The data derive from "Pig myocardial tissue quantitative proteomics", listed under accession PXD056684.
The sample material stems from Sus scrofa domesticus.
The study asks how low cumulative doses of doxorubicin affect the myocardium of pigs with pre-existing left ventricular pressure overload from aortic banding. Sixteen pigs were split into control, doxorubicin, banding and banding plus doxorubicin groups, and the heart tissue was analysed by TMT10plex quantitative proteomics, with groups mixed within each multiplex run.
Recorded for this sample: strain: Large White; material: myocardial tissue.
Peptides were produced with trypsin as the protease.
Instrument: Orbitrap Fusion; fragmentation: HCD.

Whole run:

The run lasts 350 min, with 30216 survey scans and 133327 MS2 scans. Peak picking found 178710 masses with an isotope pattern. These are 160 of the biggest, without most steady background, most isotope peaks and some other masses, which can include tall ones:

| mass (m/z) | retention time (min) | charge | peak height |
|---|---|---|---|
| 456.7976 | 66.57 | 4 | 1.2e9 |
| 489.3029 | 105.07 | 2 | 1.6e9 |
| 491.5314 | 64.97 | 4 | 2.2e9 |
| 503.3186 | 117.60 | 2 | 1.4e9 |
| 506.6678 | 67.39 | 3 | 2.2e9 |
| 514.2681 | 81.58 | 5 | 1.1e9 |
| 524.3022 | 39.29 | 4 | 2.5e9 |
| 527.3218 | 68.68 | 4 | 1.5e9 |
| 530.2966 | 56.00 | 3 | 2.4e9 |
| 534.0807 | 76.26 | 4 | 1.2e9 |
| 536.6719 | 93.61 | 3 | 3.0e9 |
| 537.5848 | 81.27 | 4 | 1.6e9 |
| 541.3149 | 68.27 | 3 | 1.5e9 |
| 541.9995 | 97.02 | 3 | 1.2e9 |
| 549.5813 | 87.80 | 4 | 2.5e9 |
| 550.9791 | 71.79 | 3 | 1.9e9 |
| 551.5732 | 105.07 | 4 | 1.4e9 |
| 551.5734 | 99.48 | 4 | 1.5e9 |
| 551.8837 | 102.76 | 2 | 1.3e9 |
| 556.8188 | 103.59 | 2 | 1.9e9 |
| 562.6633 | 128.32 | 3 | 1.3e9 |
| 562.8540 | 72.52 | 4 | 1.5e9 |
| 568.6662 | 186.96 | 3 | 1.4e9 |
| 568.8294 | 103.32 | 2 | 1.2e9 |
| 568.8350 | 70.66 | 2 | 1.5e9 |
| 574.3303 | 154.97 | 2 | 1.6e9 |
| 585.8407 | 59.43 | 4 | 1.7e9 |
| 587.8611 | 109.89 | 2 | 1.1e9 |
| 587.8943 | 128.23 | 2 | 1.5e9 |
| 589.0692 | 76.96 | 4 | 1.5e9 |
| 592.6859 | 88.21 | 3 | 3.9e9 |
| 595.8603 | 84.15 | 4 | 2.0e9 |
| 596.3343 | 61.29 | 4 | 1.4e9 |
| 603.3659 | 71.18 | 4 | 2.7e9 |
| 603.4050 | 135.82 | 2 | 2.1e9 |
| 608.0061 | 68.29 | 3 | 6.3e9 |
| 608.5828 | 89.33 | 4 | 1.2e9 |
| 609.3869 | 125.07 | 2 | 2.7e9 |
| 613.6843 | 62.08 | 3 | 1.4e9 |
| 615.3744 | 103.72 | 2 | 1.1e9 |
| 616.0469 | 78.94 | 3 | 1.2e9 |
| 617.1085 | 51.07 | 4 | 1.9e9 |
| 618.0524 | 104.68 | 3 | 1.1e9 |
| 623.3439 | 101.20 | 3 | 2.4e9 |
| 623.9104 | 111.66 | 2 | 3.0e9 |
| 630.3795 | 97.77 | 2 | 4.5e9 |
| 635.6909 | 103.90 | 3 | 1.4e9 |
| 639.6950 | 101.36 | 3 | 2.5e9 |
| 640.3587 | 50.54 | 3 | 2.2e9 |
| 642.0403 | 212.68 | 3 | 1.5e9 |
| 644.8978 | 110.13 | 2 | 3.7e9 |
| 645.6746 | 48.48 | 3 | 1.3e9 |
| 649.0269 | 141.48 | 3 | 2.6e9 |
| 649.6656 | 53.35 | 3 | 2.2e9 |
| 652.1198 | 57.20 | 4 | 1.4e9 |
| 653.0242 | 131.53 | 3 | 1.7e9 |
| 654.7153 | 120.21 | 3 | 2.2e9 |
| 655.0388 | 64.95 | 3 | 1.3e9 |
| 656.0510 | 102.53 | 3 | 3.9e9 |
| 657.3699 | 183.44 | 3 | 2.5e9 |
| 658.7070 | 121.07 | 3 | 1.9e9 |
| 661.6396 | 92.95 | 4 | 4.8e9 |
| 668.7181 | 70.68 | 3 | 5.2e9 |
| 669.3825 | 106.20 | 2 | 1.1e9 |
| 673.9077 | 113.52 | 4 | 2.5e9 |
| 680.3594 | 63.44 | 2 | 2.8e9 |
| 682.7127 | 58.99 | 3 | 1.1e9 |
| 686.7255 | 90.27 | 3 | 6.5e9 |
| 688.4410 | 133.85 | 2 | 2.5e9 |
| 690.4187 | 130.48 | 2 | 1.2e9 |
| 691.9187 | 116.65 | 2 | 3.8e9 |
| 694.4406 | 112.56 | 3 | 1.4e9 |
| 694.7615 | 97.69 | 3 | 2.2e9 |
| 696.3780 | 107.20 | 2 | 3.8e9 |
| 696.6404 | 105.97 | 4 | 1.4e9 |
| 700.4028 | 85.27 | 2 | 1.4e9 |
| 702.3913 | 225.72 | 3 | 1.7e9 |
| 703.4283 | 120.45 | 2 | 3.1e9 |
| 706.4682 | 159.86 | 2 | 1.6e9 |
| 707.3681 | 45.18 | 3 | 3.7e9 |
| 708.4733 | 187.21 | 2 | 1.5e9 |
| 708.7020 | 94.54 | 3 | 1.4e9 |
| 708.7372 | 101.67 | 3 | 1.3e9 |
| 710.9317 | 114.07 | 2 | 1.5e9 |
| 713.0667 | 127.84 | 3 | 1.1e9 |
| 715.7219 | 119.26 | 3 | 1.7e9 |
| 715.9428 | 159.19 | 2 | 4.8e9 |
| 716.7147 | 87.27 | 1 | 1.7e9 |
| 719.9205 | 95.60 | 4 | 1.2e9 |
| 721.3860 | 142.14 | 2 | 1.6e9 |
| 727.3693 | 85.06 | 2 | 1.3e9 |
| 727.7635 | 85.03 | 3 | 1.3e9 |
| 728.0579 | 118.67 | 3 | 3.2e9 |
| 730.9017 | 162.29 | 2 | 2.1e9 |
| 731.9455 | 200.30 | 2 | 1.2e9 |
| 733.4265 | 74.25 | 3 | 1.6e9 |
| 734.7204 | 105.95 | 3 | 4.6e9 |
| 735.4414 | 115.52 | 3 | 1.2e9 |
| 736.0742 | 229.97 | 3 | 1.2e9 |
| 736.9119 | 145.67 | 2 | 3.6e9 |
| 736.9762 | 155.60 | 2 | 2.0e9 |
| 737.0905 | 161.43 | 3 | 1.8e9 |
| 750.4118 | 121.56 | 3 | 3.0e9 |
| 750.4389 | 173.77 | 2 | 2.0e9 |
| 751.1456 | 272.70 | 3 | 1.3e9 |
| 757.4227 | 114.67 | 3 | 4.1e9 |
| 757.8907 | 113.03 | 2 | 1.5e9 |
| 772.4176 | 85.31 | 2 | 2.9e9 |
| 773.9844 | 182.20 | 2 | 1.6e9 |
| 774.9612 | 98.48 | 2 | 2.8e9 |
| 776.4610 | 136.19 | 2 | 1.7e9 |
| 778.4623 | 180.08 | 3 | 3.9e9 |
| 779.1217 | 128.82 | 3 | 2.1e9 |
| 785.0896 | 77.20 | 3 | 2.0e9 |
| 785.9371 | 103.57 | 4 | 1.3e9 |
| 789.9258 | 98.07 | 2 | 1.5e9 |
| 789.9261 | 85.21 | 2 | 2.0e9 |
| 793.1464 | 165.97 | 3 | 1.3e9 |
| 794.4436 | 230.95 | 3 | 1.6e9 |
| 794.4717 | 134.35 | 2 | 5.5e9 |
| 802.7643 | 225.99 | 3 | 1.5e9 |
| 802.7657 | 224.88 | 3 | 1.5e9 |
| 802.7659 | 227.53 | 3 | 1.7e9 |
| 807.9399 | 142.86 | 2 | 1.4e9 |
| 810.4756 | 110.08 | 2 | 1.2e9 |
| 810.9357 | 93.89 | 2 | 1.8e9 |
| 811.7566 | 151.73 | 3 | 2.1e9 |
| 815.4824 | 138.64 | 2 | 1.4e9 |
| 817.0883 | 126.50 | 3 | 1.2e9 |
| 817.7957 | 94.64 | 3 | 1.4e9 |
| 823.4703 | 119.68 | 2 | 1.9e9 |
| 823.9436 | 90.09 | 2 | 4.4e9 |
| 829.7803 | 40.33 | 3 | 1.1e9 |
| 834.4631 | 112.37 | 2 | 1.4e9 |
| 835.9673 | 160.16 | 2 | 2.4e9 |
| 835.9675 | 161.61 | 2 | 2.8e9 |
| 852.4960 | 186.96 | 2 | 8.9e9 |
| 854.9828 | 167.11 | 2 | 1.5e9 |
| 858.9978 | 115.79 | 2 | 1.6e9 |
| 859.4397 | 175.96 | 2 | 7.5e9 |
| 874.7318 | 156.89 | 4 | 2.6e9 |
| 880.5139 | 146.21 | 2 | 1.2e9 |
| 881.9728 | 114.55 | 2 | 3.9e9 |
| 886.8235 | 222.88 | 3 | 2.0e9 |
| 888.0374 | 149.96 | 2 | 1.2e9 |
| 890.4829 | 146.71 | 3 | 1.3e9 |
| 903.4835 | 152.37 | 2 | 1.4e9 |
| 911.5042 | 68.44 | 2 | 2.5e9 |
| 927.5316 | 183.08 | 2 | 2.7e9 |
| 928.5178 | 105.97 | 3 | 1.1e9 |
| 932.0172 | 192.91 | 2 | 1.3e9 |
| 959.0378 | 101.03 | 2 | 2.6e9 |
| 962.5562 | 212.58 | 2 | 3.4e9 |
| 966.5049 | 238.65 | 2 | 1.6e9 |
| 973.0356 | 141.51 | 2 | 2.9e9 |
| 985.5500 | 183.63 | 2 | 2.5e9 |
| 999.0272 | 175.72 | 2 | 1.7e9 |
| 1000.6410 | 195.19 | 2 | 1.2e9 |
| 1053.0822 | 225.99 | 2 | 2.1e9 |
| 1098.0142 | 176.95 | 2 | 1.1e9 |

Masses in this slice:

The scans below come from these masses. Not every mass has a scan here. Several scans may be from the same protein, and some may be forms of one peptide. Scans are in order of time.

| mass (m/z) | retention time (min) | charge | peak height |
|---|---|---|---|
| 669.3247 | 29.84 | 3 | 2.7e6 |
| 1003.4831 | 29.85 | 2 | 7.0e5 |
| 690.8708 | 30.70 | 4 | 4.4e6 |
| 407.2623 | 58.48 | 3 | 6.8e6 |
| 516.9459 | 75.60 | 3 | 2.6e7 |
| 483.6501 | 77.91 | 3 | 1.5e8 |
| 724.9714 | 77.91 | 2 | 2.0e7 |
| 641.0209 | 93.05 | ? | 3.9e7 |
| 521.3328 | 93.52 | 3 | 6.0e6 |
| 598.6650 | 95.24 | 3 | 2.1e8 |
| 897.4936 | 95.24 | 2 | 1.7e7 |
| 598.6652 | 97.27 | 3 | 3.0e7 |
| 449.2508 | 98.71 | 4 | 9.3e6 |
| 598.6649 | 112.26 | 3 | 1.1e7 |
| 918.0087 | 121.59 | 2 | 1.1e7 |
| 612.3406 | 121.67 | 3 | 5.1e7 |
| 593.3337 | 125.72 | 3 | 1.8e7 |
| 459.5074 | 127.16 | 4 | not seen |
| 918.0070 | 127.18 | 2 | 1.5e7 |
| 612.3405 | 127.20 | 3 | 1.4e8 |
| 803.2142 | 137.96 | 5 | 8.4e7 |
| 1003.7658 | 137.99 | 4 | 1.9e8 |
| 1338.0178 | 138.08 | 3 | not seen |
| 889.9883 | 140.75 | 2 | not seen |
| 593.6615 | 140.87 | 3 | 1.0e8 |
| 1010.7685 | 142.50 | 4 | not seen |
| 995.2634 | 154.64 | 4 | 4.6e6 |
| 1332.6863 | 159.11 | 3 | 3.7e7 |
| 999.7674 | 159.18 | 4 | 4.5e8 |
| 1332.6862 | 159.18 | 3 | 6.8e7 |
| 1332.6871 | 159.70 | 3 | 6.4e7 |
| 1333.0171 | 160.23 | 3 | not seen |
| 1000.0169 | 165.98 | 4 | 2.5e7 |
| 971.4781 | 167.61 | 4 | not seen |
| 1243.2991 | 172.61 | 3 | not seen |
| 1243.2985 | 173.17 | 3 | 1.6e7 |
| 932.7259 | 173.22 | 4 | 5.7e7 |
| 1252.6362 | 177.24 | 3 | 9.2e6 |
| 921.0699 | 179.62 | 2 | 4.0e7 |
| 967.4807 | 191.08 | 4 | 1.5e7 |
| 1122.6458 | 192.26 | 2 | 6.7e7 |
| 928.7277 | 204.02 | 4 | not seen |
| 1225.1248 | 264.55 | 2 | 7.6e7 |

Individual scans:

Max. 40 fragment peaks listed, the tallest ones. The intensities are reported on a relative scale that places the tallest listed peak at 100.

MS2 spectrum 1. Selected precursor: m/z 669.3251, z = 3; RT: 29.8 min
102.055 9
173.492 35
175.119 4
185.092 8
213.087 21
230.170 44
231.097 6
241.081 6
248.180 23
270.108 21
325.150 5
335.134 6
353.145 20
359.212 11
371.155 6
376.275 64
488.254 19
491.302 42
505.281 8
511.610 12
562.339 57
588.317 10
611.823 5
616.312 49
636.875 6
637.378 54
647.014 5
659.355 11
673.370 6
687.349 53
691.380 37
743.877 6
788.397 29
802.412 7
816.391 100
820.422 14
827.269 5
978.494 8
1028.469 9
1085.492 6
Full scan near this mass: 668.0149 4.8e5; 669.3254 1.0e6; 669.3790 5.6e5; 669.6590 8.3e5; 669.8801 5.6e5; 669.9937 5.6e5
Call: [+229.1629]-EEQAEPDGTEEADK[+229.1629] - secure, 99%
Explained peaks: 102.055 imm. E, 185.092 internal PD-CO, 213.087 internal PD, 230.170 whole tag, 231.097 internal TE, 270.108 internal PDG, 359.212 b1, 371.155 internal PDGT, 376.275 y1, 488.254 b2, 491.302 y2, 562.339 y3, 588.317 a3, 616.312 b3, 659.355 a4, 673.370 y4-H2O, 687.349 b4, 691.380 y4, 788.397 a5, 802.412 y5-H2O, 816.391 b5, 820.422 y5, 978.494 y7, 1028.469 b7, 1085.492 b8

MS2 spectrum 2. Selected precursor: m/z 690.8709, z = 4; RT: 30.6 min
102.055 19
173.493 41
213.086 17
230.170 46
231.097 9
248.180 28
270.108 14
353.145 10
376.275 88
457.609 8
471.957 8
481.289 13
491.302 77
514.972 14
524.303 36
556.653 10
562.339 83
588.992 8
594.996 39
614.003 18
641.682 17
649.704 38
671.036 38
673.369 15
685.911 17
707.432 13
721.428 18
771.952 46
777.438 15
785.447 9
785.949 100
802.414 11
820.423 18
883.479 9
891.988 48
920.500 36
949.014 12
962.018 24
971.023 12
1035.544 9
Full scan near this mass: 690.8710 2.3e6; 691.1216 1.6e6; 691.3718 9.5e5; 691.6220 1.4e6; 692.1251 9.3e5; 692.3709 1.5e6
Relative to scan 1, this peptide measures about 754.50 Da heavier. Shared peaks include that scan's y1, y2, y3 and y5.
Call: [+229.1629]-LK[+229.1629]QREEQAEPDGTEEADK[+229.1629] - secure, 99%
Explained peaks: 102.055 imm. E, 213.086 internal PD, 230.170 whole tag, 231.097 internal TE, 270.108 internal PDG, 376.275 y1, 457.609 b7^3, 481.289 b8^3, 491.302 y2, 524.303 b9^3, 556.653 b10^3, 562.339 y3, 594.996 b11^3, 614.003 b12^3, 673.369 y4-H2O, 685.911 b7^2, 721.428 b8^2, 777.438 b9-NH3^2, 785.949 b9^2, 802.414 y5-H2O, 820.423 y5, 883.479 b11-NH3^2, 891.988 b11^2, 920.500 b12^2, 962.018 b13-H2O^2, 971.023 b13^2, 1035.544 b14^2

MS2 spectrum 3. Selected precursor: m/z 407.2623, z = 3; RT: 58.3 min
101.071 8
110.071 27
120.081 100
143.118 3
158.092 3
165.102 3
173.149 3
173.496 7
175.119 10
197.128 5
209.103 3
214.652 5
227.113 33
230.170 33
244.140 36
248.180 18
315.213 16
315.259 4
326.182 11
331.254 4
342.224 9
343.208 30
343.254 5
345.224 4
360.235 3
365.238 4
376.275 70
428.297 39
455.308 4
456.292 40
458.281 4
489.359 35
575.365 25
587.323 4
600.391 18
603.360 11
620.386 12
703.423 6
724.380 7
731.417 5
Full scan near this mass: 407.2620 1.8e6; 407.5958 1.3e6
Call: SRVIFQLK[+229.1629] - secure, 99%
Explained peaks: 101.071 imm. Q, 120.081 imm. F, 227.113 b2-NH3, 230.170 whole tag, 244.140 b2, 315.213 a3, 326.182 b3-NH3, 343.208 b3, 376.275 y1, 428.297 a4, 456.292 b4, 489.359 y2, 575.365 a5, 600.391 y3-NH3, 603.360 b5, 703.423 a6, 731.417 b6

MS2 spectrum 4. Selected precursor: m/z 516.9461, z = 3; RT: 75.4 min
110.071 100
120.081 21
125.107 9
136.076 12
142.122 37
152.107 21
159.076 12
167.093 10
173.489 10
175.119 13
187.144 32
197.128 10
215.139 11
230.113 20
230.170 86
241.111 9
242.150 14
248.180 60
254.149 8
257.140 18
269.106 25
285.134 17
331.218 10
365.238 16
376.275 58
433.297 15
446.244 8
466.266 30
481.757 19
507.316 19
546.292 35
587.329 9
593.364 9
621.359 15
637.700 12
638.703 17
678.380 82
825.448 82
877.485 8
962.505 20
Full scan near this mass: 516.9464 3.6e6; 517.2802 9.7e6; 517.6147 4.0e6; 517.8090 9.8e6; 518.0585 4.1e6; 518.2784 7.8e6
Call: LTGAIMHFGNMK[+229.1629] - secure, 99%
Explained peaks: 110.071 imm. H, 120.081 imm. F, 159.076 internal TG, 187.144 a2, 197.128 b2-H2O, 215.139 b2, 230.113 internal TGA, 230.170 whole tag, 241.111 internal MH-CO, 242.150 internal GAI, 254.149 b3-H2O, 257.140 internal HF-CO, 269.106 internal MH, 285.134 internal HF, 376.275 y1, 481.757 y6^2, 507.316 y2, 621.359 y3, 678.380 y4, 825.448 y5, 962.505 y6

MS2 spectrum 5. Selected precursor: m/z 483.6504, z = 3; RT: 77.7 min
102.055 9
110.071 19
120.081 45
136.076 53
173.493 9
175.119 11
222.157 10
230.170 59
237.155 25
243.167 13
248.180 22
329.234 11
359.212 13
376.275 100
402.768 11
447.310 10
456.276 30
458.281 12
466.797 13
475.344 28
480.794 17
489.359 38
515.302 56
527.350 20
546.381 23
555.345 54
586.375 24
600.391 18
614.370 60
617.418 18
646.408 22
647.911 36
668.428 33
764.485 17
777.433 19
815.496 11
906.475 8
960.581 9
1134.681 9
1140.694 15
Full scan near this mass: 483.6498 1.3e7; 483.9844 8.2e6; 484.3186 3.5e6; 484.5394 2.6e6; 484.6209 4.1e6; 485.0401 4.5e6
Against scan 3, the neutral mass is about 229.16 Da heavier. Shared peaks include that scan's y1 and y2. Shifted by that mass: that scan's b6 to 960.581.
Call: [+229.1629]-SRVIFQLK[+229.1629] - secure, 99%
Explained peaks: 120.081 imm. F, 230.170 whole tag, 237.155 b2^2, 376.275 y1, 456.276 b2-NH3, 480.794 b6^2, 489.359 y2, 555.345 b3-NH3, 600.391 y3-NH3, 617.418 y3, 668.428 b4-NH3, 764.485 y4, 815.496 b5-NH3, 960.581 b6

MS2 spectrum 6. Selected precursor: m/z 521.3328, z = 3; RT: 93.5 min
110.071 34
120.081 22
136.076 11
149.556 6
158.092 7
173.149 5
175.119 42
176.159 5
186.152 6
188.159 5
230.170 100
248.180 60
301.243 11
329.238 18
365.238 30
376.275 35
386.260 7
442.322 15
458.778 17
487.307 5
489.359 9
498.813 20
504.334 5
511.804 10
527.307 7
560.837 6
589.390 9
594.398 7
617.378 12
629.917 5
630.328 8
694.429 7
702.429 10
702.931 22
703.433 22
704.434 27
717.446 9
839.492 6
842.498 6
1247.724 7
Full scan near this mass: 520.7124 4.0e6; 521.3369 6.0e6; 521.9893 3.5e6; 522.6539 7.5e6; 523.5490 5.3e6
Call: [+229.1629]-VIFQLK[+229.1629]AER - secure, 99%
Explained peaks: 120.081 imm. F, 158.092 y1-NH3, 175.119 y1, 230.170 whole tag, 301.243 a1, 329.238 b1, 442.322 b2, 487.307 y6^2, 560.837 y7^2, 589.390 b3, 594.398 b6^2, 617.378 y8^2, 629.917 b7^2, 717.446 b4

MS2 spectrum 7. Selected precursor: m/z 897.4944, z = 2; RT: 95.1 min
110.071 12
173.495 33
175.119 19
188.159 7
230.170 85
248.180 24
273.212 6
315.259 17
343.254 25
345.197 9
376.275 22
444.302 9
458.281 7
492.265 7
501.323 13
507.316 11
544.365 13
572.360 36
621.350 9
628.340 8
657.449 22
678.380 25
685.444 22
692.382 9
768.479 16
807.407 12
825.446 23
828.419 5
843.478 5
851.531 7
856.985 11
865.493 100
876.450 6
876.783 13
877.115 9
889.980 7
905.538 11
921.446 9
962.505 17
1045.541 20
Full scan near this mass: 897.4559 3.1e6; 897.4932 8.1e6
Against scan 4, the neutral mass is about 245.16 Da heavier. Shared peaks include scan 4's y1, y2, y4, y5 and y6.
Call: [+229.1629]-LTGAIM[+15.9949]HFGNMK[+229.1629] - secure, 99%
Explained peaks: 110.071 imm. H, 230.170 whole tag, 315.259 a1, 343.254 b1, 376.275 y1, 444.302 b2, 501.323 b3, 507.316 y2, 544.365 a4, 572.360 b4, 657.449 a5, 678.380 y4, 685.444 b5, 768.479 b6-CH4SO, 825.446 y5, 865.493 precursor-CH4SO^2, 905.538 b7-CH4SO, 962.505 y6, 1045.541 y7-CH4SO

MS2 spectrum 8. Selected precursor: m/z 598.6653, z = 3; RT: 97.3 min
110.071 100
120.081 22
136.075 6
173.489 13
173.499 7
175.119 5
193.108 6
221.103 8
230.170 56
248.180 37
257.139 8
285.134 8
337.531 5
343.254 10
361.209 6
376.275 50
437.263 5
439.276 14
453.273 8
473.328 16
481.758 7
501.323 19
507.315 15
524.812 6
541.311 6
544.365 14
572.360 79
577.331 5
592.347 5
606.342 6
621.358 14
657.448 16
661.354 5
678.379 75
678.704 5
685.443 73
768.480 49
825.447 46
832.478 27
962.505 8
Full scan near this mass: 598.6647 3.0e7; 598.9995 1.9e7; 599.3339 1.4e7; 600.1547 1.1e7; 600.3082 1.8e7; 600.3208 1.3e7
The same neutral mass as scan 7, at another charge, but 2 min later. Recurring here: scan 7's b3, b4, b5, y1, y2, y4, y5 and y6.
Call: [+229.1629]-LTGAIM[+15.9949]HFGNMK[+229.1629] - secure, 99%
Explained peaks: 110.071 imm. H, 120.081 imm. F, 230.170 whole tag, 257.139 internal HF-CO, 285.134 internal HF, 343.254 b1, 376.275 y1, 473.328 a3, 481.758 y6^2, 501.323 b3, 507.315 y2, 544.365 a4, 572.360 b4, 577.331 precursor-CH4SO^3, 621.358 y3, 657.448 a5, 661.354 y4-NH3, 678.379 y4, 685.443 b5, 768.480 b6-CH4SO, 825.447 y5, 832.478 b6, 962.505 y6

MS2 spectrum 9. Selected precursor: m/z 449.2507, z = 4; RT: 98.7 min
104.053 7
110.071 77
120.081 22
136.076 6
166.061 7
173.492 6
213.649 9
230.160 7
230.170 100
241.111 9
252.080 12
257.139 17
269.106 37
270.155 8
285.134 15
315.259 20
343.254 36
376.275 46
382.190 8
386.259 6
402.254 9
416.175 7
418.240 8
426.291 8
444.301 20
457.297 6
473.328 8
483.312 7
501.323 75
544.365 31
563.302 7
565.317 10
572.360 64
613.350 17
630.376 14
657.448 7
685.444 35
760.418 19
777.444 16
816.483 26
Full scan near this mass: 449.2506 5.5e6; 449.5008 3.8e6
Call: [+229.1629]-LTGAIMHYGNMK[+229.1629] - uncertain, 55% or [+229.1629]-LTGAIMHFGNM[+15.9949]K[+229.1629] - outside chance, 35%
More than one peptide fits the precursor and some of the fragments.
Explained peaks (top candidate): 104.053 imm. M, 110.071 imm. H, 136.076 imm. Y, 230.170 whole tag, 241.111 internal MH-CO, 269.106 internal MH, 315.259 a1, 343.254 b1, 376.275 y1, 382.190 internal IMH, 426.291 b2-H2O, 444.301 b2, 473.328 a3, 483.312 b3-H2O, 501.323 b3, 544.365 a4, 572.360 b4, 657.448 a5, 685.444 b5, 816.483 b6

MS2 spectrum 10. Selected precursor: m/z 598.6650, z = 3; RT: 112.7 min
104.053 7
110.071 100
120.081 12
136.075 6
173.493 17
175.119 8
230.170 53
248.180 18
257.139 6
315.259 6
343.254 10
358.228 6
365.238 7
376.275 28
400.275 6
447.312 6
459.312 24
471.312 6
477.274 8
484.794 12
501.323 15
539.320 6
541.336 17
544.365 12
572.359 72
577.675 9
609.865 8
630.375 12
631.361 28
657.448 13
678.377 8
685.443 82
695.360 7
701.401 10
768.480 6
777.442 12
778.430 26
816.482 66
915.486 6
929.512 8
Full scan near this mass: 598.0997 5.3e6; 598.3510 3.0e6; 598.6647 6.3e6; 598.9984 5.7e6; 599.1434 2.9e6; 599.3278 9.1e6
Call: [+229.1629]-LTGAIMHYGNMK[+229.1629] - probable, 85%
Explained peaks: 104.053 imm. M, 110.071 imm. H, 136.075 imm. Y, 230.170 whole tag, 315.259 a1, 343.254 b1, 376.275 y1, 477.274 b7^2, 501.323 b3, 544.365 a4, 572.359 b4, 657.448 a5, 678.377 y4, 685.443 b5, 816.482 b6

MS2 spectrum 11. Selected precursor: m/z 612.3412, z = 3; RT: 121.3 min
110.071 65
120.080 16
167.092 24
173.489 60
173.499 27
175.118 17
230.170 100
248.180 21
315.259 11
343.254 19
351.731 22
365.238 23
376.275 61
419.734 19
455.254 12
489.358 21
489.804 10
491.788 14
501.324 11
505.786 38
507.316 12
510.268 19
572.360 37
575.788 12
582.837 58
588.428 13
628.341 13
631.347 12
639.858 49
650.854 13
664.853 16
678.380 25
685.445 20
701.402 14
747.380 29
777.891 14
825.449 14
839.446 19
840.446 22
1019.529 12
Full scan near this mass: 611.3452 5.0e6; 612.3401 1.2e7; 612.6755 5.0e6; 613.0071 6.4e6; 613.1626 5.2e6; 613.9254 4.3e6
Against scan 4, the neutral mass is about 286.19 Da heavier. The peaks in common include that scan's y1, y2, y4 and y5. Shifted by that mass: that scan's b2 to 501.324 (b3 here).
Call: [+229.1629]-LTGAIMH[+57.0215]FGNMK[+229.1629] - probable, 90%
Explained peaks: 110.071 imm. H, 120.080 imm. F, 230.170 whole tag, 315.259 a1, 343.254 b1, 376.275 y1, 501.324 b3, 505.786 b7^2, 507.316 y2, 510.268 y6^2, 572.360 b4, 575.788 y7^2, 664.853 b10^2, 678.380 y4, 685.445 b5, 825.449 y5, 1019.529 y6

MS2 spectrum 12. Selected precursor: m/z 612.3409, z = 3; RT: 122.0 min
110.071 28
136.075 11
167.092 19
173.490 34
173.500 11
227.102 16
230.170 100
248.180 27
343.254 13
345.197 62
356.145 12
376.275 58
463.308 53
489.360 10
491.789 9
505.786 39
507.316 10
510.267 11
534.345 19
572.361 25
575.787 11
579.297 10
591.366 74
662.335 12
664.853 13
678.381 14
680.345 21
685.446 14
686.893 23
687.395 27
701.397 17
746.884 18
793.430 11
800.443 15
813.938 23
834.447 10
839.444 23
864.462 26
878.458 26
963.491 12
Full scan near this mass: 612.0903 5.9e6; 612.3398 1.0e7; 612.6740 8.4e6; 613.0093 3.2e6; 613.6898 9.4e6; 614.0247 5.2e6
Same precursor as scan 11. The peaks in common include scan 11's b5, b7^2, b10^2, y1, y2, y4, y6^2 and y7^2.
Call: [+229.1629]-LTGAIMH[+57.0215]FGNMK[+229.1629] - probable, 90%
Explained peaks: 110.071 imm. H, 230.170 whole tag, 343.254 b1, 376.275 y1, 505.786 b7^2, 507.316 y2, 510.267 y6^2, 572.361 b4, 575.787 y7^2, 664.853 b10^2, 678.381 y4, 685.446 b5, 746.884 y11^2

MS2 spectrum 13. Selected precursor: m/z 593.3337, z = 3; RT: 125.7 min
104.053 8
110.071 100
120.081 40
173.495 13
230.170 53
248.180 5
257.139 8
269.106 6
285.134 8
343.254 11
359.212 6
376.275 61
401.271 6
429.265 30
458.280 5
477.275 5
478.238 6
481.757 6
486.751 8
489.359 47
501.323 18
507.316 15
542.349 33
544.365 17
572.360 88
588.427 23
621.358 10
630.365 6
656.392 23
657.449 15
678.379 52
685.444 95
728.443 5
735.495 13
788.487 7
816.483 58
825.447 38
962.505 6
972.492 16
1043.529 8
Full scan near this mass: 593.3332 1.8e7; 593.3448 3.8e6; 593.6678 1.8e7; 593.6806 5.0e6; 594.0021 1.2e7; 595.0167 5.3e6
Relative to scan 12, this peptide measures about 57.02 Da lighter. The peaks in common include that scan's b1, b4, b5, y1, y2 and y4. Shifted by that mass, divided by the ion's charge: that scan's b7^2 to 477.275, y6^2 to 481.757.
Call: [+229.1629]-LTGAIMHFGNMK[+229.1629] - secure, 99%
Explained peaks: 104.053 imm. M, 110.071 imm. H, 120.081 imm. F, 230.170 whole tag, 257.139 internal HF-CO, 269.106 internal MH, 285.134 internal HF, 343.254 b1, 376.275 y1, 477.275 b7^2, 481.757 y6^2, 501.323 b3, 507.316 y2, 544.365 a4, 572.360 b4, 621.358 y3, 657.449 a5, 678.379 y4, 685.444 b5, 788.487 a6, 816.483 b6, 825.447 y5, 962.505 y6
Looks chimeric with: [+229.1629]-AGALNSNDAFVLK[+229.1629] (3+), giving 429.265 b3, 489.359 y2, 542.349 b4, 588.427 y3, 656.392 b5, 735.495 y4, 972.492 b8, 1043.529 b9

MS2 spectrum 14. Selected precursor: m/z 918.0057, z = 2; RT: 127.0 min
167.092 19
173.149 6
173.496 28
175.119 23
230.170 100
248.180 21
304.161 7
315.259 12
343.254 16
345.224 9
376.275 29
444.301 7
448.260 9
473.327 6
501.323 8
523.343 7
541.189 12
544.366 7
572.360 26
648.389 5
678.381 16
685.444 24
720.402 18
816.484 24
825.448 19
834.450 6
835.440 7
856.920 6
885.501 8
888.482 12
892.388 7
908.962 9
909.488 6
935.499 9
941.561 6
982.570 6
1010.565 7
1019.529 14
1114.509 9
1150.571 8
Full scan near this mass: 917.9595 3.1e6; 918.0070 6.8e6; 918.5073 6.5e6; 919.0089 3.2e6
Same neutral mass as scan 12, at another charge, but 5 min later. Shared peaks include that scan's b1, b4, b5, y1 and y4.
Call: [+229.1629]-LTGAIMH[+57.0215]FGNMK[+229.1629] - probable, 90%
Explained peaks: 230.170 whole tag, 315.259 a1, 343.254 b1, 376.275 y1, 444.301 b2, 473.327 a3, 501.323 b3, 544.366 a4, 572.360 b4, 678.381 y4, 685.444 b5, 816.484 b6, 825.448 y5, 909.488 precursor-NH3^2, 982.570 a7, 1010.565 b7, 1019.529 y6, 1150.571 y7

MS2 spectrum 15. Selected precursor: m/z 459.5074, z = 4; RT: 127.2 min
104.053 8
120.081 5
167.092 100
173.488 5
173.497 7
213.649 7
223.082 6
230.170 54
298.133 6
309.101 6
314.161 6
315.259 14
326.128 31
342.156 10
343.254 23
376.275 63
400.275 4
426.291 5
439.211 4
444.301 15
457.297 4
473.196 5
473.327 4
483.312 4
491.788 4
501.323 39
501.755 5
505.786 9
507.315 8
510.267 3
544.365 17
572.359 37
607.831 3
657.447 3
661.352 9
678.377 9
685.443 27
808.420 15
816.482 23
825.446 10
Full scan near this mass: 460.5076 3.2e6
Same neutral mass as scan 12, in a different charge state, but 5 min later. Recurring here: that scan's b1, b4, b5, b7^2, y1, y2, y4 and y6^2.
Call: [+229.1629]-LTGAIMH[+57.0215]FGNMK[+229.1629] - probable, 90%
Explained peaks: 104.053 imm. M, 120.081 imm. F, 230.170 whole tag, 298.133 internal MH[+57.0215]-CO, 314.161 internal H[+57.0215]F-CO, 315.259 a1, 326.128 internal MH[+57.0215], 342.156 internal H[+57.0215]F, 343.254 b1, 376.275 y1, 426.291 b2-H2O, 439.211 internal IMH[+57.0215], 444.301 b2, 473.196 internal MH[+57.0215]F, 473.327 a3, 483.312 b3-H2O, 501.323 b3, 501.755 y6-NH3^2, 505.786 b7^2, 507.315 y2, 510.267 y6^2, 544.365 a4, 572.359 b4, 607.831 b9^2, 657.447 a5, 661.352 y4-NH3, 678.377 y4, 685.443 b5, 808.420 y5-NH3, 816.482 b6, 825.446 y5

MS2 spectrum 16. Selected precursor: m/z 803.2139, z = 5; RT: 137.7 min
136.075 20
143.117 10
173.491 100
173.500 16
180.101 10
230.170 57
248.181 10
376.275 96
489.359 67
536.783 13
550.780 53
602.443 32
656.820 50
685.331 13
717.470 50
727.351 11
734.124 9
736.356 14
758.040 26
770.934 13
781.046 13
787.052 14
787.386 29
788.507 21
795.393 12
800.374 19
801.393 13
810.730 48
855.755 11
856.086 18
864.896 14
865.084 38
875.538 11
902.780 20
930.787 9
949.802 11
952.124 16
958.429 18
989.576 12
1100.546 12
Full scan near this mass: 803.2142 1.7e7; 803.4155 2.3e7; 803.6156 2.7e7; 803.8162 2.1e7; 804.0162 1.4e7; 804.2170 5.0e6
Call: [+229.1629]-QREEQAEPDGTEEADK[+229.1629]SAYLM[+15.9949]GLNSADLLK[+229.1629] - secure, 99%
Explained peaks: 136.075 imm. Y, 230.170 whole tag, 376.275 y1, 489.359 y2, 550.780 b7^2, 602.443 y3, 656.820 b9^2, 685.331 b10^2, 717.470 y4, 758.040 b16^3, 787.052 b17^3, 787.386 b17^3 13C, 788.507 y5, 800.374 b12^2, 810.730 b18^3, 864.896 b13^2, 865.084 b19^3, 875.538 y6, 902.780 b20^3, 989.576 y7, 1100.546 b7

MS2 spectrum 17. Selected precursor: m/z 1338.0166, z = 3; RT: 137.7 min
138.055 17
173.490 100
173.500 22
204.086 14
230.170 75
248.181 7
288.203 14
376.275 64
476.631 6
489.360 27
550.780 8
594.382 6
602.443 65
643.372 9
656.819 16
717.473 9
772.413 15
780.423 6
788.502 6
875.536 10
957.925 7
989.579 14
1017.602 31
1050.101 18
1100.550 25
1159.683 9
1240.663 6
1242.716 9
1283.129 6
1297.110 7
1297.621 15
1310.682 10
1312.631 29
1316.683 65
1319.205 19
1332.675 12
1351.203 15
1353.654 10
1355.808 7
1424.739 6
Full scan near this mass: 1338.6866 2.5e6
The same neutral mass as scan 16, in a different charge state and at about the same time. Recurring here: that scan's b9^2, y1, y2, y3, y4, y5, y6 and y7.
Call: [+229.1629]-QREEQAEPDGTEEADK[+229.1629]SAYLM[+15.9949]GLNSADLLK[+229.1629] - secure, 99%
Explained peaks: 230.170 whole tag, 376.275 y1, 489.360 y2, 550.780 b7^2, 602.443 y3, 643.372 b3, 656.819 b9^2, 717.473 y4, 772.413 b4, 788.502 y5, 875.536 y6, 957.925 b15^2, 989.579 y7, 1100.550 b7, 1159.683 y9, 1242.716 y10-CH4SO, 1297.110 b19^2, 1297.621 b19^2 13C, 1312.631 b9, 1316.683 precursor-CH4SO^3, 1353.654 b20^2, 1355.808 y11-CH4SO

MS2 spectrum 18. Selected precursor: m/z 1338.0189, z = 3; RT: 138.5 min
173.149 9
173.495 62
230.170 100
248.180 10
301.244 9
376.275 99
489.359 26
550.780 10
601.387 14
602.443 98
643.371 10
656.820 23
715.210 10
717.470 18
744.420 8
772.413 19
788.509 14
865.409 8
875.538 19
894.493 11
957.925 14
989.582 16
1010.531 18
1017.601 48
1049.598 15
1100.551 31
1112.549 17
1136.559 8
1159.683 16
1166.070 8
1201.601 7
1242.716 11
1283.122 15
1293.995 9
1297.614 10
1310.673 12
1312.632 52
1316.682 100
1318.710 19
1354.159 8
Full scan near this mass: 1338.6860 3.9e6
The same neutral mass as scan 16, in a different charge state. Shared peaks include scan 16's b9^2, y1, y2, y3, y4, y5, y6 and y7.
Call: [+229.1629]-QREEQAEPDGTEEADK[+229.1629]SAYLM[+15.9949]GLNSADLLK[+229.1629] - probable, 90%
Explained peaks: 230.170 whole tag, 376.275 y1, 489.359 y2, 550.780 b7^2, 602.443 y3, 643.371 b3, 656.820 b9^2, 717.470 y4, 744.420 a4, 772.413 b4, 788.509 y5, 875.538 y6, 957.925 b15^2, 989.582 y7, 1017.601 y15-CH4SO^2, 1049.598 y15^2, 1100.551 b7, 1136.559 b16^2, 1159.683 y9, 1242.716 y10-CH4SO, 1312.632 b9, 1316.682 precursor-CH4SO^3

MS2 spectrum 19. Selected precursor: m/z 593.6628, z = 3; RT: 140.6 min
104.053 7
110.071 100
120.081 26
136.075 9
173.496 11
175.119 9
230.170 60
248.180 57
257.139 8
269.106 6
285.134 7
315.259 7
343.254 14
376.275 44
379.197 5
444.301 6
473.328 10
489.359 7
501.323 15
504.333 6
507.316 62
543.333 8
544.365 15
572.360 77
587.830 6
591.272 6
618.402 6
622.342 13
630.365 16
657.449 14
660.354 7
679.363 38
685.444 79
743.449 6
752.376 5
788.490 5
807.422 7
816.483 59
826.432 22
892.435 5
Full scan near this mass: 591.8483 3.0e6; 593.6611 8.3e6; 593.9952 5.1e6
Against scan 13, this peptide measures about 0.99 Da heavier. Recurring here: that scan's b1, b3, b4, b5, b6, y1 and y2. Shifted by that mass: that scan's y3 to 622.342, y4 to 679.363, y5 to 826.432.
Call: [+229.1629]-LTGAIMHFGN[+0.9840]MK[+229.1629] - secure, 99%
Explained peaks: 104.053 imm. M, 110.071 imm. H, 120.081 imm. F, 230.170 whole tag, 257.139 internal HF-CO, 269.106 internal MH, 285.134 internal HF, 315.259 a1, 343.254 b1, 376.275 y1, 444.301 b2, 473.328 a3, 501.323 b3, 507.316 y2, 544.365 a4, 572.360 b4, 622.342 y3, 657.449 a5, 679.363 y4, 685.444 b5, 788.490 a6, 816.483 b6, 826.432 y5

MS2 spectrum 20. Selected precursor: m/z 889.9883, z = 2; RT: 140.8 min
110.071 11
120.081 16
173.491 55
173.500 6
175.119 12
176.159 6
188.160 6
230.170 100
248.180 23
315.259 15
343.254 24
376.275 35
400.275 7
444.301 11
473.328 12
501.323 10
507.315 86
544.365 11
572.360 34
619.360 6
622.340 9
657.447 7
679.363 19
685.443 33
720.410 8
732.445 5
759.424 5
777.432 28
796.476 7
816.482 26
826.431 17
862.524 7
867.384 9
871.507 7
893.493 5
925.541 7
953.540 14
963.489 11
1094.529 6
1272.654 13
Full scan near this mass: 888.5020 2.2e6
Same neutral mass as scan 19, in a different charge state and at about the same time. The peaks in common include that scan's b4, b5, b6, y1, y2, y3, y4 and y5.
Call: [+229.1629]-LTGAIMHFGN[+0.9840]MK[+229.1629] - secure, 99%
Explained peaks: 110.071 imm. H, 120.081 imm. F, 230.170 whole tag, 315.259 a1, 343.254 b1, 376.275 y1, 444.301 b2, 473.328 a3, 501.323 b3, 507.315 y2, 544.365 a4, 572.360 b4, 622.340 y3, 657.447 a5, 679.363 y4, 685.443 b5, 816.482 b6, 826.431 y5, 925.541 a7, 953.540 b7, 963.489 y6, 1094.529 y7, 1272.654 b10

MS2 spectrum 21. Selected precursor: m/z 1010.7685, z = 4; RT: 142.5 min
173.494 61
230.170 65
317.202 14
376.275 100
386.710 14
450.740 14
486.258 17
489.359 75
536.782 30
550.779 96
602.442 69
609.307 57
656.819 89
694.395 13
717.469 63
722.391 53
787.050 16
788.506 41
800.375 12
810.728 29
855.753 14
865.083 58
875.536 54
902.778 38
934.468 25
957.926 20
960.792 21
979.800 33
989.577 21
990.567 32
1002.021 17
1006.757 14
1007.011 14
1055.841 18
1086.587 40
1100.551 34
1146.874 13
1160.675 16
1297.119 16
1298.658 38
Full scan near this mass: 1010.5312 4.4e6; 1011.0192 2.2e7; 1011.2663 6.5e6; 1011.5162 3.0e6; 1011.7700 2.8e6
Call: unassigned

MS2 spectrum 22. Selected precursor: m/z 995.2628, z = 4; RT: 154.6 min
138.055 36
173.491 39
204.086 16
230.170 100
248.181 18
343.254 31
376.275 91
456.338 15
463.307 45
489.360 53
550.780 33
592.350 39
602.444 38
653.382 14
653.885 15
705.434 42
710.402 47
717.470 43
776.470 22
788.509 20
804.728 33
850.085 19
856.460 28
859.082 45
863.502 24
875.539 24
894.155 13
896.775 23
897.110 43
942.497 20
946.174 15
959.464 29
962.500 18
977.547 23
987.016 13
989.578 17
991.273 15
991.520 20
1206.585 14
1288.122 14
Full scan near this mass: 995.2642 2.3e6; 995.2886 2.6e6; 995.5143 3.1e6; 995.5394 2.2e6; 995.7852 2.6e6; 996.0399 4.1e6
Call: [+229.1629]-QREEQAEPD[-18.0106]GTEEADK[+229.1629]SAYLMGLNSADLLK[+229.1629] - outside chance, 10% or [+229.1629]-QREEQAEPDGTEEAD[-18.0106]K[+229.1629]SAYLMGLNSADLLK[+229.1629] - outside chance, 10% or [+229.1629]-QREEQAEPDGTE[-18.0106]EADK[+229.1629]SAYLMGLNSADLLK[+229.1629] - outside chance, 5% or [+229.1629]-QREEQAEPDGTEE[-18.0106]ADK[+229.1629]SAYLMGLNSADLLK[+229.1629] - outside chance, 5%
Same sequence; the site is what is uncertain.
Explained peaks (top candidate): 230.170 whole tag, 376.275 y1, 489.360 y2, 550.780 b7^2, 602.444 y3, 717.470 y4, 788.509 y5, 804.728 b18^3, 859.082 b19^3, 875.539 y6, 896.775 b20^3, 897.110 b20^3 13C, 959.464 b22^3, 989.578 y7, 1206.585 b18^2, 1288.122 b19^2

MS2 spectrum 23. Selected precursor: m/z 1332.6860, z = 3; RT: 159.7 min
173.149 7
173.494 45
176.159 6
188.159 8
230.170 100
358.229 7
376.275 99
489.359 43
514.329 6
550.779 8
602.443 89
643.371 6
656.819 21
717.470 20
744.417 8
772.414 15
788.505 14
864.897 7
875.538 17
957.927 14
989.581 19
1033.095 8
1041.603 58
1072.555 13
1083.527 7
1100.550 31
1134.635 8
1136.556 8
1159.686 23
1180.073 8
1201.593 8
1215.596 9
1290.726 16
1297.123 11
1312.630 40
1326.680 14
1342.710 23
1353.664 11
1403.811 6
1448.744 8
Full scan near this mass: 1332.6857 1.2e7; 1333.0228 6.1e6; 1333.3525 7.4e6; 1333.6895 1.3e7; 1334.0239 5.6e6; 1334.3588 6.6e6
Relative to scan 17, the neutral mass is about 15.99 Da lighter. Recurring here: that scan's y1, y2, y3, y4, y5, y6, y7 and y9.
Call: [+229.1629]-QREEQAEPDGTEEADK[+229.1629]SAYLMGLNSADLLK[+229.1629] - secure, 99%
Explained peaks: 230.170 whole tag, 358.229 b1, 376.275 y1, 489.359 y2, 514.329 b2, 550.779 b7^2, 602.443 y3, 643.371 b3, 656.819 b9^2, 717.470 y4, 744.417 a4, 772.414 b4, 788.505 y5, 864.897 b13^2, 875.538 y6, 957.927 b15^2, 989.581 y7, 1033.095 y15-NH3^2, 1041.603 y15^2, 1072.555 a7, 1083.527 b7-NH3, 1100.550 b7, 1134.635 y17^2, 1136.556 b16^2, 1159.686 y9, 1180.073 b17^2, 1215.596 b18^2, 1290.726 y10, 1297.123 b19^2, 1312.630 b9, 1326.680 precursor-H2O^3, 1342.710 y21^2, 1353.664 b20^2, 1403.811 y11, 1448.744 y23^2

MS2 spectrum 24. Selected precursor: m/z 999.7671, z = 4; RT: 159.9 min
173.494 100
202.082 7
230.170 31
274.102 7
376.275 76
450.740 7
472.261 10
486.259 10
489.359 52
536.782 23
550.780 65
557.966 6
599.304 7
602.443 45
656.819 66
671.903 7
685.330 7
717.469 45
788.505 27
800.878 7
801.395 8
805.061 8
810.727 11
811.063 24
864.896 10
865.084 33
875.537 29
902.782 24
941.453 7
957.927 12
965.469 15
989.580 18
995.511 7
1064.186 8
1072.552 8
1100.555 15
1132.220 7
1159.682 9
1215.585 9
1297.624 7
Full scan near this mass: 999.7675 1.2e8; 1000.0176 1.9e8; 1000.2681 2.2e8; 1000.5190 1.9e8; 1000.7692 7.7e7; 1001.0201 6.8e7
Same neutral mass as scan 23, in a different charge state and at about the same time. Shared peaks include that scan's y1, y2, y3, y4, y5, y6, y7 and y9.
Call: [+229.1629]-QREEQAEPDGTEEADK[+229.1629]SAYLMGLNSADLLK[+229.1629] - secure, 99%
Explained peaks: 202.082 internal NS, 230.170 whole tag, 274.102 internal DGT, 376.275 y1, 450.740 b5^2, 486.259 b6^2, 489.359 y2, 550.780 b7^2, 599.304 b8^2, 602.443 y3, 656.819 b9^2, 685.330 b10^2, 717.469 y4, 788.505 y5, 810.727 b18^3, 811.063 b18^3 13C, 864.896 b13^2, 865.084 b19^3, 875.537 y6, 902.782 b20^3, 957.927 b15^2, 965.469 b22^3, 989.580 y7, 995.511 precursor-NH3^4, 1072.552 a7, 1100.555 b7, 1159.682 y9, 1215.585 b18^2

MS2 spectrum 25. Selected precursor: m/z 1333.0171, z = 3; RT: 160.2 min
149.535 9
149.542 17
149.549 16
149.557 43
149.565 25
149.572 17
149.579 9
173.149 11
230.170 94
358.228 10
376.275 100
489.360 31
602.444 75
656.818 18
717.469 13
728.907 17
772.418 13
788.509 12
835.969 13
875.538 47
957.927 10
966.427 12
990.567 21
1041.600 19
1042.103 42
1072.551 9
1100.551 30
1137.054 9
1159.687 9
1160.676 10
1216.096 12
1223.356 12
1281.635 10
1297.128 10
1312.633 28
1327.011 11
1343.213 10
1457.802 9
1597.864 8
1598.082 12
Against scan 24, the neutral mass is about 0.99 Da heavier. Shared peaks include that scan's b9^2, b15^2, y1, y2, y3, y4, y5 and y6. Shifted by that mass: that scan's y7 to 990.567, y9 to 1160.676.
Call: [+229.1629]-QREEQAEPDGTEEADK[+229.1629]SAYLMGLN[+0.9840]SADLLK[+229.1629] - probable, 90%
Explained peaks: 230.170 whole tag, 358.228 b1, 376.275 y1, 489.360 y2, 602.444 y3, 656.818 b9^2, 717.469 y4, 772.418 b4, 788.509 y5, 875.538 y6, 957.927 b15^2, 990.567 y7, 1042.103 y15^2, 1100.551 b7, 1160.676 y9, 1297.128 b19^2, 1312.633 b9, 1327.011 precursor-H2O^3, 1343.213 y21^2

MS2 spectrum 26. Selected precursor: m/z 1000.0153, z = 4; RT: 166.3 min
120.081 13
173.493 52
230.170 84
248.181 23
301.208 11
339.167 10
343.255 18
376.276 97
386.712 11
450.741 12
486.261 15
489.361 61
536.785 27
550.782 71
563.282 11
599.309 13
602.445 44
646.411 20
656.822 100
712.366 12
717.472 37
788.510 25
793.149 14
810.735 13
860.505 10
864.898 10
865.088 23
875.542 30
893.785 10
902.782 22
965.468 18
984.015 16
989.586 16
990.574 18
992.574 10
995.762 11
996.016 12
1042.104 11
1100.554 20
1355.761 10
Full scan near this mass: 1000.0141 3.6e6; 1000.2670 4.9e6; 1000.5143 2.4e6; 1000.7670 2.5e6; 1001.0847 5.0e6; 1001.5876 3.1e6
Call: [+229.1629]-QREEQAEPDGTEEADK[+229.1629]SAYLMGLNSADLLK[+229.1629] picked at isotope +1 - uncertain, 45% or [+229.1629]-QREEQAEPDGTEEADK[+229.1629]SAYLMGLN[+0.9840]SADLLK[+229.1629] - outside chance, 35%
The 1 Da shift has two readings: isotope or deamidation.
Explained peaks (top candidate): 230.170 whole tag, 376.276 y1, 386.712 b4^2, 450.741 b5^2, 486.261 b6^2, 489.361 y2, 550.782 b7^2, 599.309 b8^2, 602.445 y3, 656.822 b9^2, 717.472 y4, 788.510 y5, 810.735 b18^3, 864.898 b13^2, 865.088 b19^3, 875.542 y6, 902.782 b20^3, 965.468 b22^3, 989.586 y7, 1100.554 b7

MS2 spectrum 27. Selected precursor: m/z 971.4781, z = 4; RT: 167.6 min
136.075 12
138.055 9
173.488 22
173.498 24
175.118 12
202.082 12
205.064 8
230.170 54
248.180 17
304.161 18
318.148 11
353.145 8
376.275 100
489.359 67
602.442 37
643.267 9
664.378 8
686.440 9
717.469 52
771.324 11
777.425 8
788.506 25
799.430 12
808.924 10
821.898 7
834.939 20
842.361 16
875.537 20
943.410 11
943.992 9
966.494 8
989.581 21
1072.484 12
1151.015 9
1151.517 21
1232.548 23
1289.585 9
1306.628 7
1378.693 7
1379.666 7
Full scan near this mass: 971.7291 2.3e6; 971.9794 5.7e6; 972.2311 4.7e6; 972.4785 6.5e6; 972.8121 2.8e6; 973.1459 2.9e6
Call: [+229.1629]-QREEQAEPDGTEEADK[+100.0160]SAYLM[+15.9949]GLNSADLLK[+229.1629] - outside chance, 35%
Explained peaks: 136.075 imm. Y, 202.082 internal NS, 205.064 internal M[+15.9949]G, 230.170 whole tag, 318.148 internal LM[+15.9949]G, 376.275 y1, 489.359 y2, 602.442 y3, 717.469 y4, 788.506 y5, 875.537 y6, 989.581 y7, 1151.015 b18^2, 1151.517 b18^2 13C, 1232.548 b19^2

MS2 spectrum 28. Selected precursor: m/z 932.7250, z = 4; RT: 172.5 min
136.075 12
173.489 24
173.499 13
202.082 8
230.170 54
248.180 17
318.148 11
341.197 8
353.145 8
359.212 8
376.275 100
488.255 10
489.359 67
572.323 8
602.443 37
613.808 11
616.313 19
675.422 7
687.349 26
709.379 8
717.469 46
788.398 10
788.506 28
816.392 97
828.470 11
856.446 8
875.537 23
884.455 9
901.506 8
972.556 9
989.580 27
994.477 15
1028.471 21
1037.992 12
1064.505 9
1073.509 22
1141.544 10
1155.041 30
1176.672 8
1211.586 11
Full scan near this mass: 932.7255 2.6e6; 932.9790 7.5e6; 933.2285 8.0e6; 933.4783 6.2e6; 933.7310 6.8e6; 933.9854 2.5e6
Against scan 17, the neutral mass is about 284.16 Da lighter. Shared peaks include that scan's y1, y2, y3, y4, y5, y6 and y7. Moved by the same mass, divided by the ion's charge: scan 17's b3 to 359.212 (b1 here), b4 to 488.255 (b2 here), b7 to 816.392 (b5 here), b9 to 1028.471 (b7 here), b19^2 to 1155.041 (b17^2 here).
Call: [+229.1629]-EEQAEPDGTEEADK[+229.1629]SAYLM[+15.9949]GLNSADLLK[+229.1629] - secure, 99%
Explained peaks: 136.075 imm. Y, 202.082 internal NS, 230.170 whole tag, 318.148 internal LM[+15.9949]G, 359.212 b1, 376.275 y1, 488.255 b2, 489.359 y2, 602.443 y3, 616.313 b3, 687.349 b4, 717.469 y4, 788.398 a5, 788.506 y5, 816.392 b5, 875.537 y6, 972.556 y7-NH3, 989.580 y7, 994.477 b14^2, 1028.471 b7, 1037.992 b15^2, 1064.505 b16-H2O^2, 1073.509 b16^2, 1155.041 b17^2, 1211.586 b18^2

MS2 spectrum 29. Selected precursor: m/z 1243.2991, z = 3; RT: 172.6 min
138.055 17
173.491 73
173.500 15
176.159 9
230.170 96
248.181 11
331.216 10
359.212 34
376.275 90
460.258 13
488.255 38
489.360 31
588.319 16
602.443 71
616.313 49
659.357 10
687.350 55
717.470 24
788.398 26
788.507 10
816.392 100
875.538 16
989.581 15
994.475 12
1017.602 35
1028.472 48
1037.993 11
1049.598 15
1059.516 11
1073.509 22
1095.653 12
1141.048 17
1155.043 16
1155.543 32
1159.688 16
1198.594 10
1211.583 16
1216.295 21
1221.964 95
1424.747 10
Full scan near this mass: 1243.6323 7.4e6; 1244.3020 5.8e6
The same neutral mass as scan 28, at another charge and at about the same time. The peaks in common include that scan's b18^2, y1, y2, y3, y4, y5, y6 and y7.
Call: [+229.1629]-EEQAEPDGTEEADK[+229.1629]SAYLM[+15.9949]GLNSADLLK[+229.1629] - secure, 99%
Explained peaks: 230.170 whole tag, 331.216 a1, 359.212 b1, 376.275 y1, 460.258 a2, 488.255 b2, 489.360 y2, 588.319 a3, 602.443 y3, 616.313 b3, 659.357 a4, 687.350 b4, 717.470 y4, 788.398 a5, 788.507 y5, 816.392 b5, 875.538 y6, 989.581 y7, 994.475 b14^2, 1017.602 y15-CH4SO^2, 1028.472 b7, 1037.993 b15^2, 1049.598 y15^2, 1073.509 b16^2, 1155.043 b17^2, 1155.543 b17^2 13C, 1159.688 y9, 1211.583 b18^2, 1221.964 precursor-CH4SO^3

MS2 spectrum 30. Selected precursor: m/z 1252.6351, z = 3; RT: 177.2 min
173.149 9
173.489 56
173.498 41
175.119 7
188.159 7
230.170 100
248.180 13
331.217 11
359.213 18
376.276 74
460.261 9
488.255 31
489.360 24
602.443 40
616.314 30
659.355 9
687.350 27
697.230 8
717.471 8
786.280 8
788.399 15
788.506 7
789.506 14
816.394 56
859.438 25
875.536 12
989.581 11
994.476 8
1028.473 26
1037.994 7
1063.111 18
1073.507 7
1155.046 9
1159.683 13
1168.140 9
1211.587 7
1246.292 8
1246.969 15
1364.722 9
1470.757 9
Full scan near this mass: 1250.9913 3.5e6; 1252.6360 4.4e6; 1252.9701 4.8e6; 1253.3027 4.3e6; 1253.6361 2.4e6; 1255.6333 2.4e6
Call: none found

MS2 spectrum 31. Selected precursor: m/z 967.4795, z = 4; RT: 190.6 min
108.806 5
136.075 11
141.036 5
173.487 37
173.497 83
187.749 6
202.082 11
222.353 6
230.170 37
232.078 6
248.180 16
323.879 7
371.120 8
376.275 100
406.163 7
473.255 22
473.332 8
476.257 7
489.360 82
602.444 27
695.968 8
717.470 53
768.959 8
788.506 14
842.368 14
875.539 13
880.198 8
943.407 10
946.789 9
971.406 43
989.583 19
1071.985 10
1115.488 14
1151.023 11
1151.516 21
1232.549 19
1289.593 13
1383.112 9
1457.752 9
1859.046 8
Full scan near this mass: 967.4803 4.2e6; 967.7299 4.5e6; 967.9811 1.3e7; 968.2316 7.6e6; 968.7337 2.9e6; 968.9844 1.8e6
Call: [+229.1629]-QREEQAEPDGTEEADK[+100.0160]SAYLMGLNSADLLK[+229.1629] - outside chance, 35%
Explained peaks: 136.075 imm. Y, 202.082 internal NS, 230.170 whole tag, 376.275 y1, 489.360 y2, 602.444 y3, 717.470 y4, 788.506 y5, 875.539 y6, 989.583 y7, 1071.985 b16^2, 1151.023 b18^2, 1151.516 b18^2 13C, 1232.549 b19^2, 1383.112 b22^2

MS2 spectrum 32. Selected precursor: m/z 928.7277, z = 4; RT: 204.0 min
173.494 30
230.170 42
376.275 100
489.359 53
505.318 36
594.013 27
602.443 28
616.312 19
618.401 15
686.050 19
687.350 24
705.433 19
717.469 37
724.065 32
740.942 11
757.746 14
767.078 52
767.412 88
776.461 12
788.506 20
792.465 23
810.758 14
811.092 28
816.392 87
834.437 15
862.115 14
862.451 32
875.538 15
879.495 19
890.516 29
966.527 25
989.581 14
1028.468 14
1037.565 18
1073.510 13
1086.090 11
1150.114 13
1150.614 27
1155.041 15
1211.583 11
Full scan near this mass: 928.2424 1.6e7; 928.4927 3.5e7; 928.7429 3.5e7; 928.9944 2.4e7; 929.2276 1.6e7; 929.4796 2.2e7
Compared with scan 28, this peptide measures about 15.99 Da lighter. Recurring here: that scan's b18^2, y1, y2, y3, y4, y5, y6 and y7.
Call: [+229.1629]-EEQAEPDGTEEADK[+229.1629]SAYLMGLNSADLLK[+229.1629] - secure, 99%
Explained peaks: 230.170 whole tag, 376.275 y1, 489.359 y2, 602.443 y3, 616.312 b3, 687.350 b4, 717.469 y4, 788.506 y5, 816.392 b5, 875.538 y6, 989.581 y7, 1028.468 b7, 1073.510 b16^2, 1155.041 b17^2, 1211.583 b18^2

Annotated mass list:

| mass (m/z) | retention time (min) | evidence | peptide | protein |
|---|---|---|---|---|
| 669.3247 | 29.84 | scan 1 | [+229.1629]-EEQAEPDGTEEADK[+229.1629] | MYH7 |
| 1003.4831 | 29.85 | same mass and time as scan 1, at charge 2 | [+229.1629]-EEQAEPDGTEEADK[+229.1629] | MYH7 |
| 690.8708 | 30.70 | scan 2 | [+229.1629]-LK[+229.1629]QREEQAEPDGTEEADK[+229.1629] | MYH7 |
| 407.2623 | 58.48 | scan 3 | SRVIFQLK[+229.1629] | MYH7 |
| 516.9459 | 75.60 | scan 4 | LTGAIMHFGNMK[+229.1629] | MYH7 |
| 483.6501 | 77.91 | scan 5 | [+229.1629]-SRVIFQLK[+229.1629] | MYH7 |
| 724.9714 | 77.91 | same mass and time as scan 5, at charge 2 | [+229.1629]-SRVIFQLK[+229.1629] | MYH7 |
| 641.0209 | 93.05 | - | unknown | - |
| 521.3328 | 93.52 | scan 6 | [+229.1629]-VIFQLK[+229.1629]AER | MYH7 |
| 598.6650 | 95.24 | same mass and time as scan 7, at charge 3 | [+229.1629]-LTGAIM[+15.9949]HFGNMK[+229.1629] | MYH7 |
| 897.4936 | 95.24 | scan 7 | [+229.1629]-LTGAIM[+15.9949]HFGNMK[+229.1629] | MYH7 |
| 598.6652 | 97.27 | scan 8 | [+229.1629]-LTGAIM[+15.9949]HFGNMK[+229.1629] | MYH7 |
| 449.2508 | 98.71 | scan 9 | [+229.1629]-LTGAIMHYGNMK[+229.1629] (uncertain) | a variant or close relative of MYH7, if the peptide is right |
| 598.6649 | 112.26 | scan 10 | [+229.1629]-LTGAIMHYGNMK[+229.1629] | a variant or close relative of MYH7 |
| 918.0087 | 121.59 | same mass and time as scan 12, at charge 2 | [+229.1629]-LTGAIMH[+57.0215]FGNMK[+229.1629] | MYH7 |
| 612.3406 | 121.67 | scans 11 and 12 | [+229.1629]-LTGAIMH[+57.0215]FGNMK[+229.1629] | MYH7 |
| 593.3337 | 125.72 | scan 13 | [+229.1629]-LTGAIMHFGNMK[+229.1629] | MYH7 |
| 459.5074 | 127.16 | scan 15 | [+229.1629]-LTGAIMH[+57.0215]FGNMK[+229.1629] | MYH7 |
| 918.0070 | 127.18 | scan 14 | [+229.1629]-LTGAIMH[+57.0215]FGNMK[+229.1629] | MYH7 |
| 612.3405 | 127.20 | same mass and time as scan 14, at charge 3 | [+229.1629]-LTGAIMH[+57.0215]FGNMK[+229.1629] | MYH7 |
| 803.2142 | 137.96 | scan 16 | [+229.1629]-QREEQAEPDGTEEADK[+229.1629]SAYLM[+15.9949]GLNSADLLK[+229.1629] | MYH7 |
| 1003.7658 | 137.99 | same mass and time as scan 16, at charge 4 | [+229.1629]-QREEQAEPDGTEEADK[+229.1629]SAYLM[+15.9949]GLNSADLLK[+229.1629] | MYH7 |
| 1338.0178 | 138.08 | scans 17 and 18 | [+229.1629]-QREEQAEPDGTEEADK[+229.1629]SAYLM[+15.9949]GLNSADLLK[+229.1629] | MYH7 |
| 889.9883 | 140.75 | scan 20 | [+229.1629]-LTGAIMHFGN[+0.9840]MK[+229.1629] | MYH7 |
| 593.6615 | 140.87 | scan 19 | [+229.1629]-LTGAIMHFGN[+0.9840]MK[+229.1629] | MYH7 |
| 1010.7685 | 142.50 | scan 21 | unknown | - |
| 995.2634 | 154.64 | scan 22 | [+229.1629]-QREEQAEPD[-18.0106]GTEEADK[+229.1629]SAYLMGLNSADLLK[+229.1629] (only a guess) | MYH7, if the peptide is right |
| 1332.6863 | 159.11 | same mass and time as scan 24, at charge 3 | [+229.1629]-QREEQAEPDGTEEADK[+229.1629]SAYLMGLNSADLLK[+229.1629] | MYH7 |
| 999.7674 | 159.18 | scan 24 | [+229.1629]-QREEQAEPDGTEEADK[+229.1629]SAYLMGLNSADLLK[+229.1629] | MYH7 |
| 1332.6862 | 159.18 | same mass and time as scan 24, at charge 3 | [+229.1629]-QREEQAEPDGTEEADK[+229.1629]SAYLMGLNSADLLK[+229.1629] | MYH7 |
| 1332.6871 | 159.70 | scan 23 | [+229.1629]-QREEQAEPDGTEEADK[+229.1629]SAYLMGLNSADLLK[+229.1629] | MYH7 |
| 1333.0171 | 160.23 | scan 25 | [+229.1629]-QREEQAEPDGTEEADK[+229.1629]SAYLMGLN[+0.9840]SADLLK[+229.1629] | MYH7 |
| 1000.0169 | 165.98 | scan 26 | [+229.1629]-QREEQAEPDGTEEADK[+229.1629]SAYLMGLNSADLLK[+229.1629] picked at isotope +1 (only a guess) | MYH7, if the peptide is right |
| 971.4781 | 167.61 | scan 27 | [+229.1629]-QREEQAEPDGTEEADK[+100.0160]SAYLM[+15.9949]GLNSADLLK[+229.1629] (only a guess) | MYH7, if the peptide is right |
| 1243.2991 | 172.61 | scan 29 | [+229.1629]-EEQAEPDGTEEADK[+229.1629]SAYLM[+15.9949]GLNSADLLK[+229.1629] | MYH7 |
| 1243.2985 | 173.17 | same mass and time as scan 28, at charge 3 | [+229.1629]-EEQAEPDGTEEADK[+229.1629]SAYLM[+15.9949]GLNSADLLK[+229.1629] | MYH7 |
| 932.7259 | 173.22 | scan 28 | [+229.1629]-EEQAEPDGTEEADK[+229.1629]SAYLM[+15.9949]GLNSADLLK[+229.1629] | MYH7 |
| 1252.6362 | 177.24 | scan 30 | unknown | - |
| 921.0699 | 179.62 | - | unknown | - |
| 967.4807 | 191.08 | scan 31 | [+229.1629]-QREEQAEPDGTEEADK[+100.0160]SAYLMGLNSADLLK[+229.1629] (only a guess) | MYH7, if the peptide is right |
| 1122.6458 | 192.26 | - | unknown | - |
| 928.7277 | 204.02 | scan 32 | [+229.1629]-EEQAEPDGTEEADK[+229.1629]SAYLMGLNSADLLK[+229.1629] | MYH7 |
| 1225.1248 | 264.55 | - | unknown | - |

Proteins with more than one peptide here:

- Scans 1, 2, 3, 4, 5, 6, 7, 8, 10, 11, 12, 13, 14, 15, 16, 17, 18, 19, 20, 23, 24, 25, 28, 29 and 32: 8 peptides of Myosin-7 (MYH7, P79293) or of its close relatives. Scans 9, 22, 26, 27 and 31 may belong here too.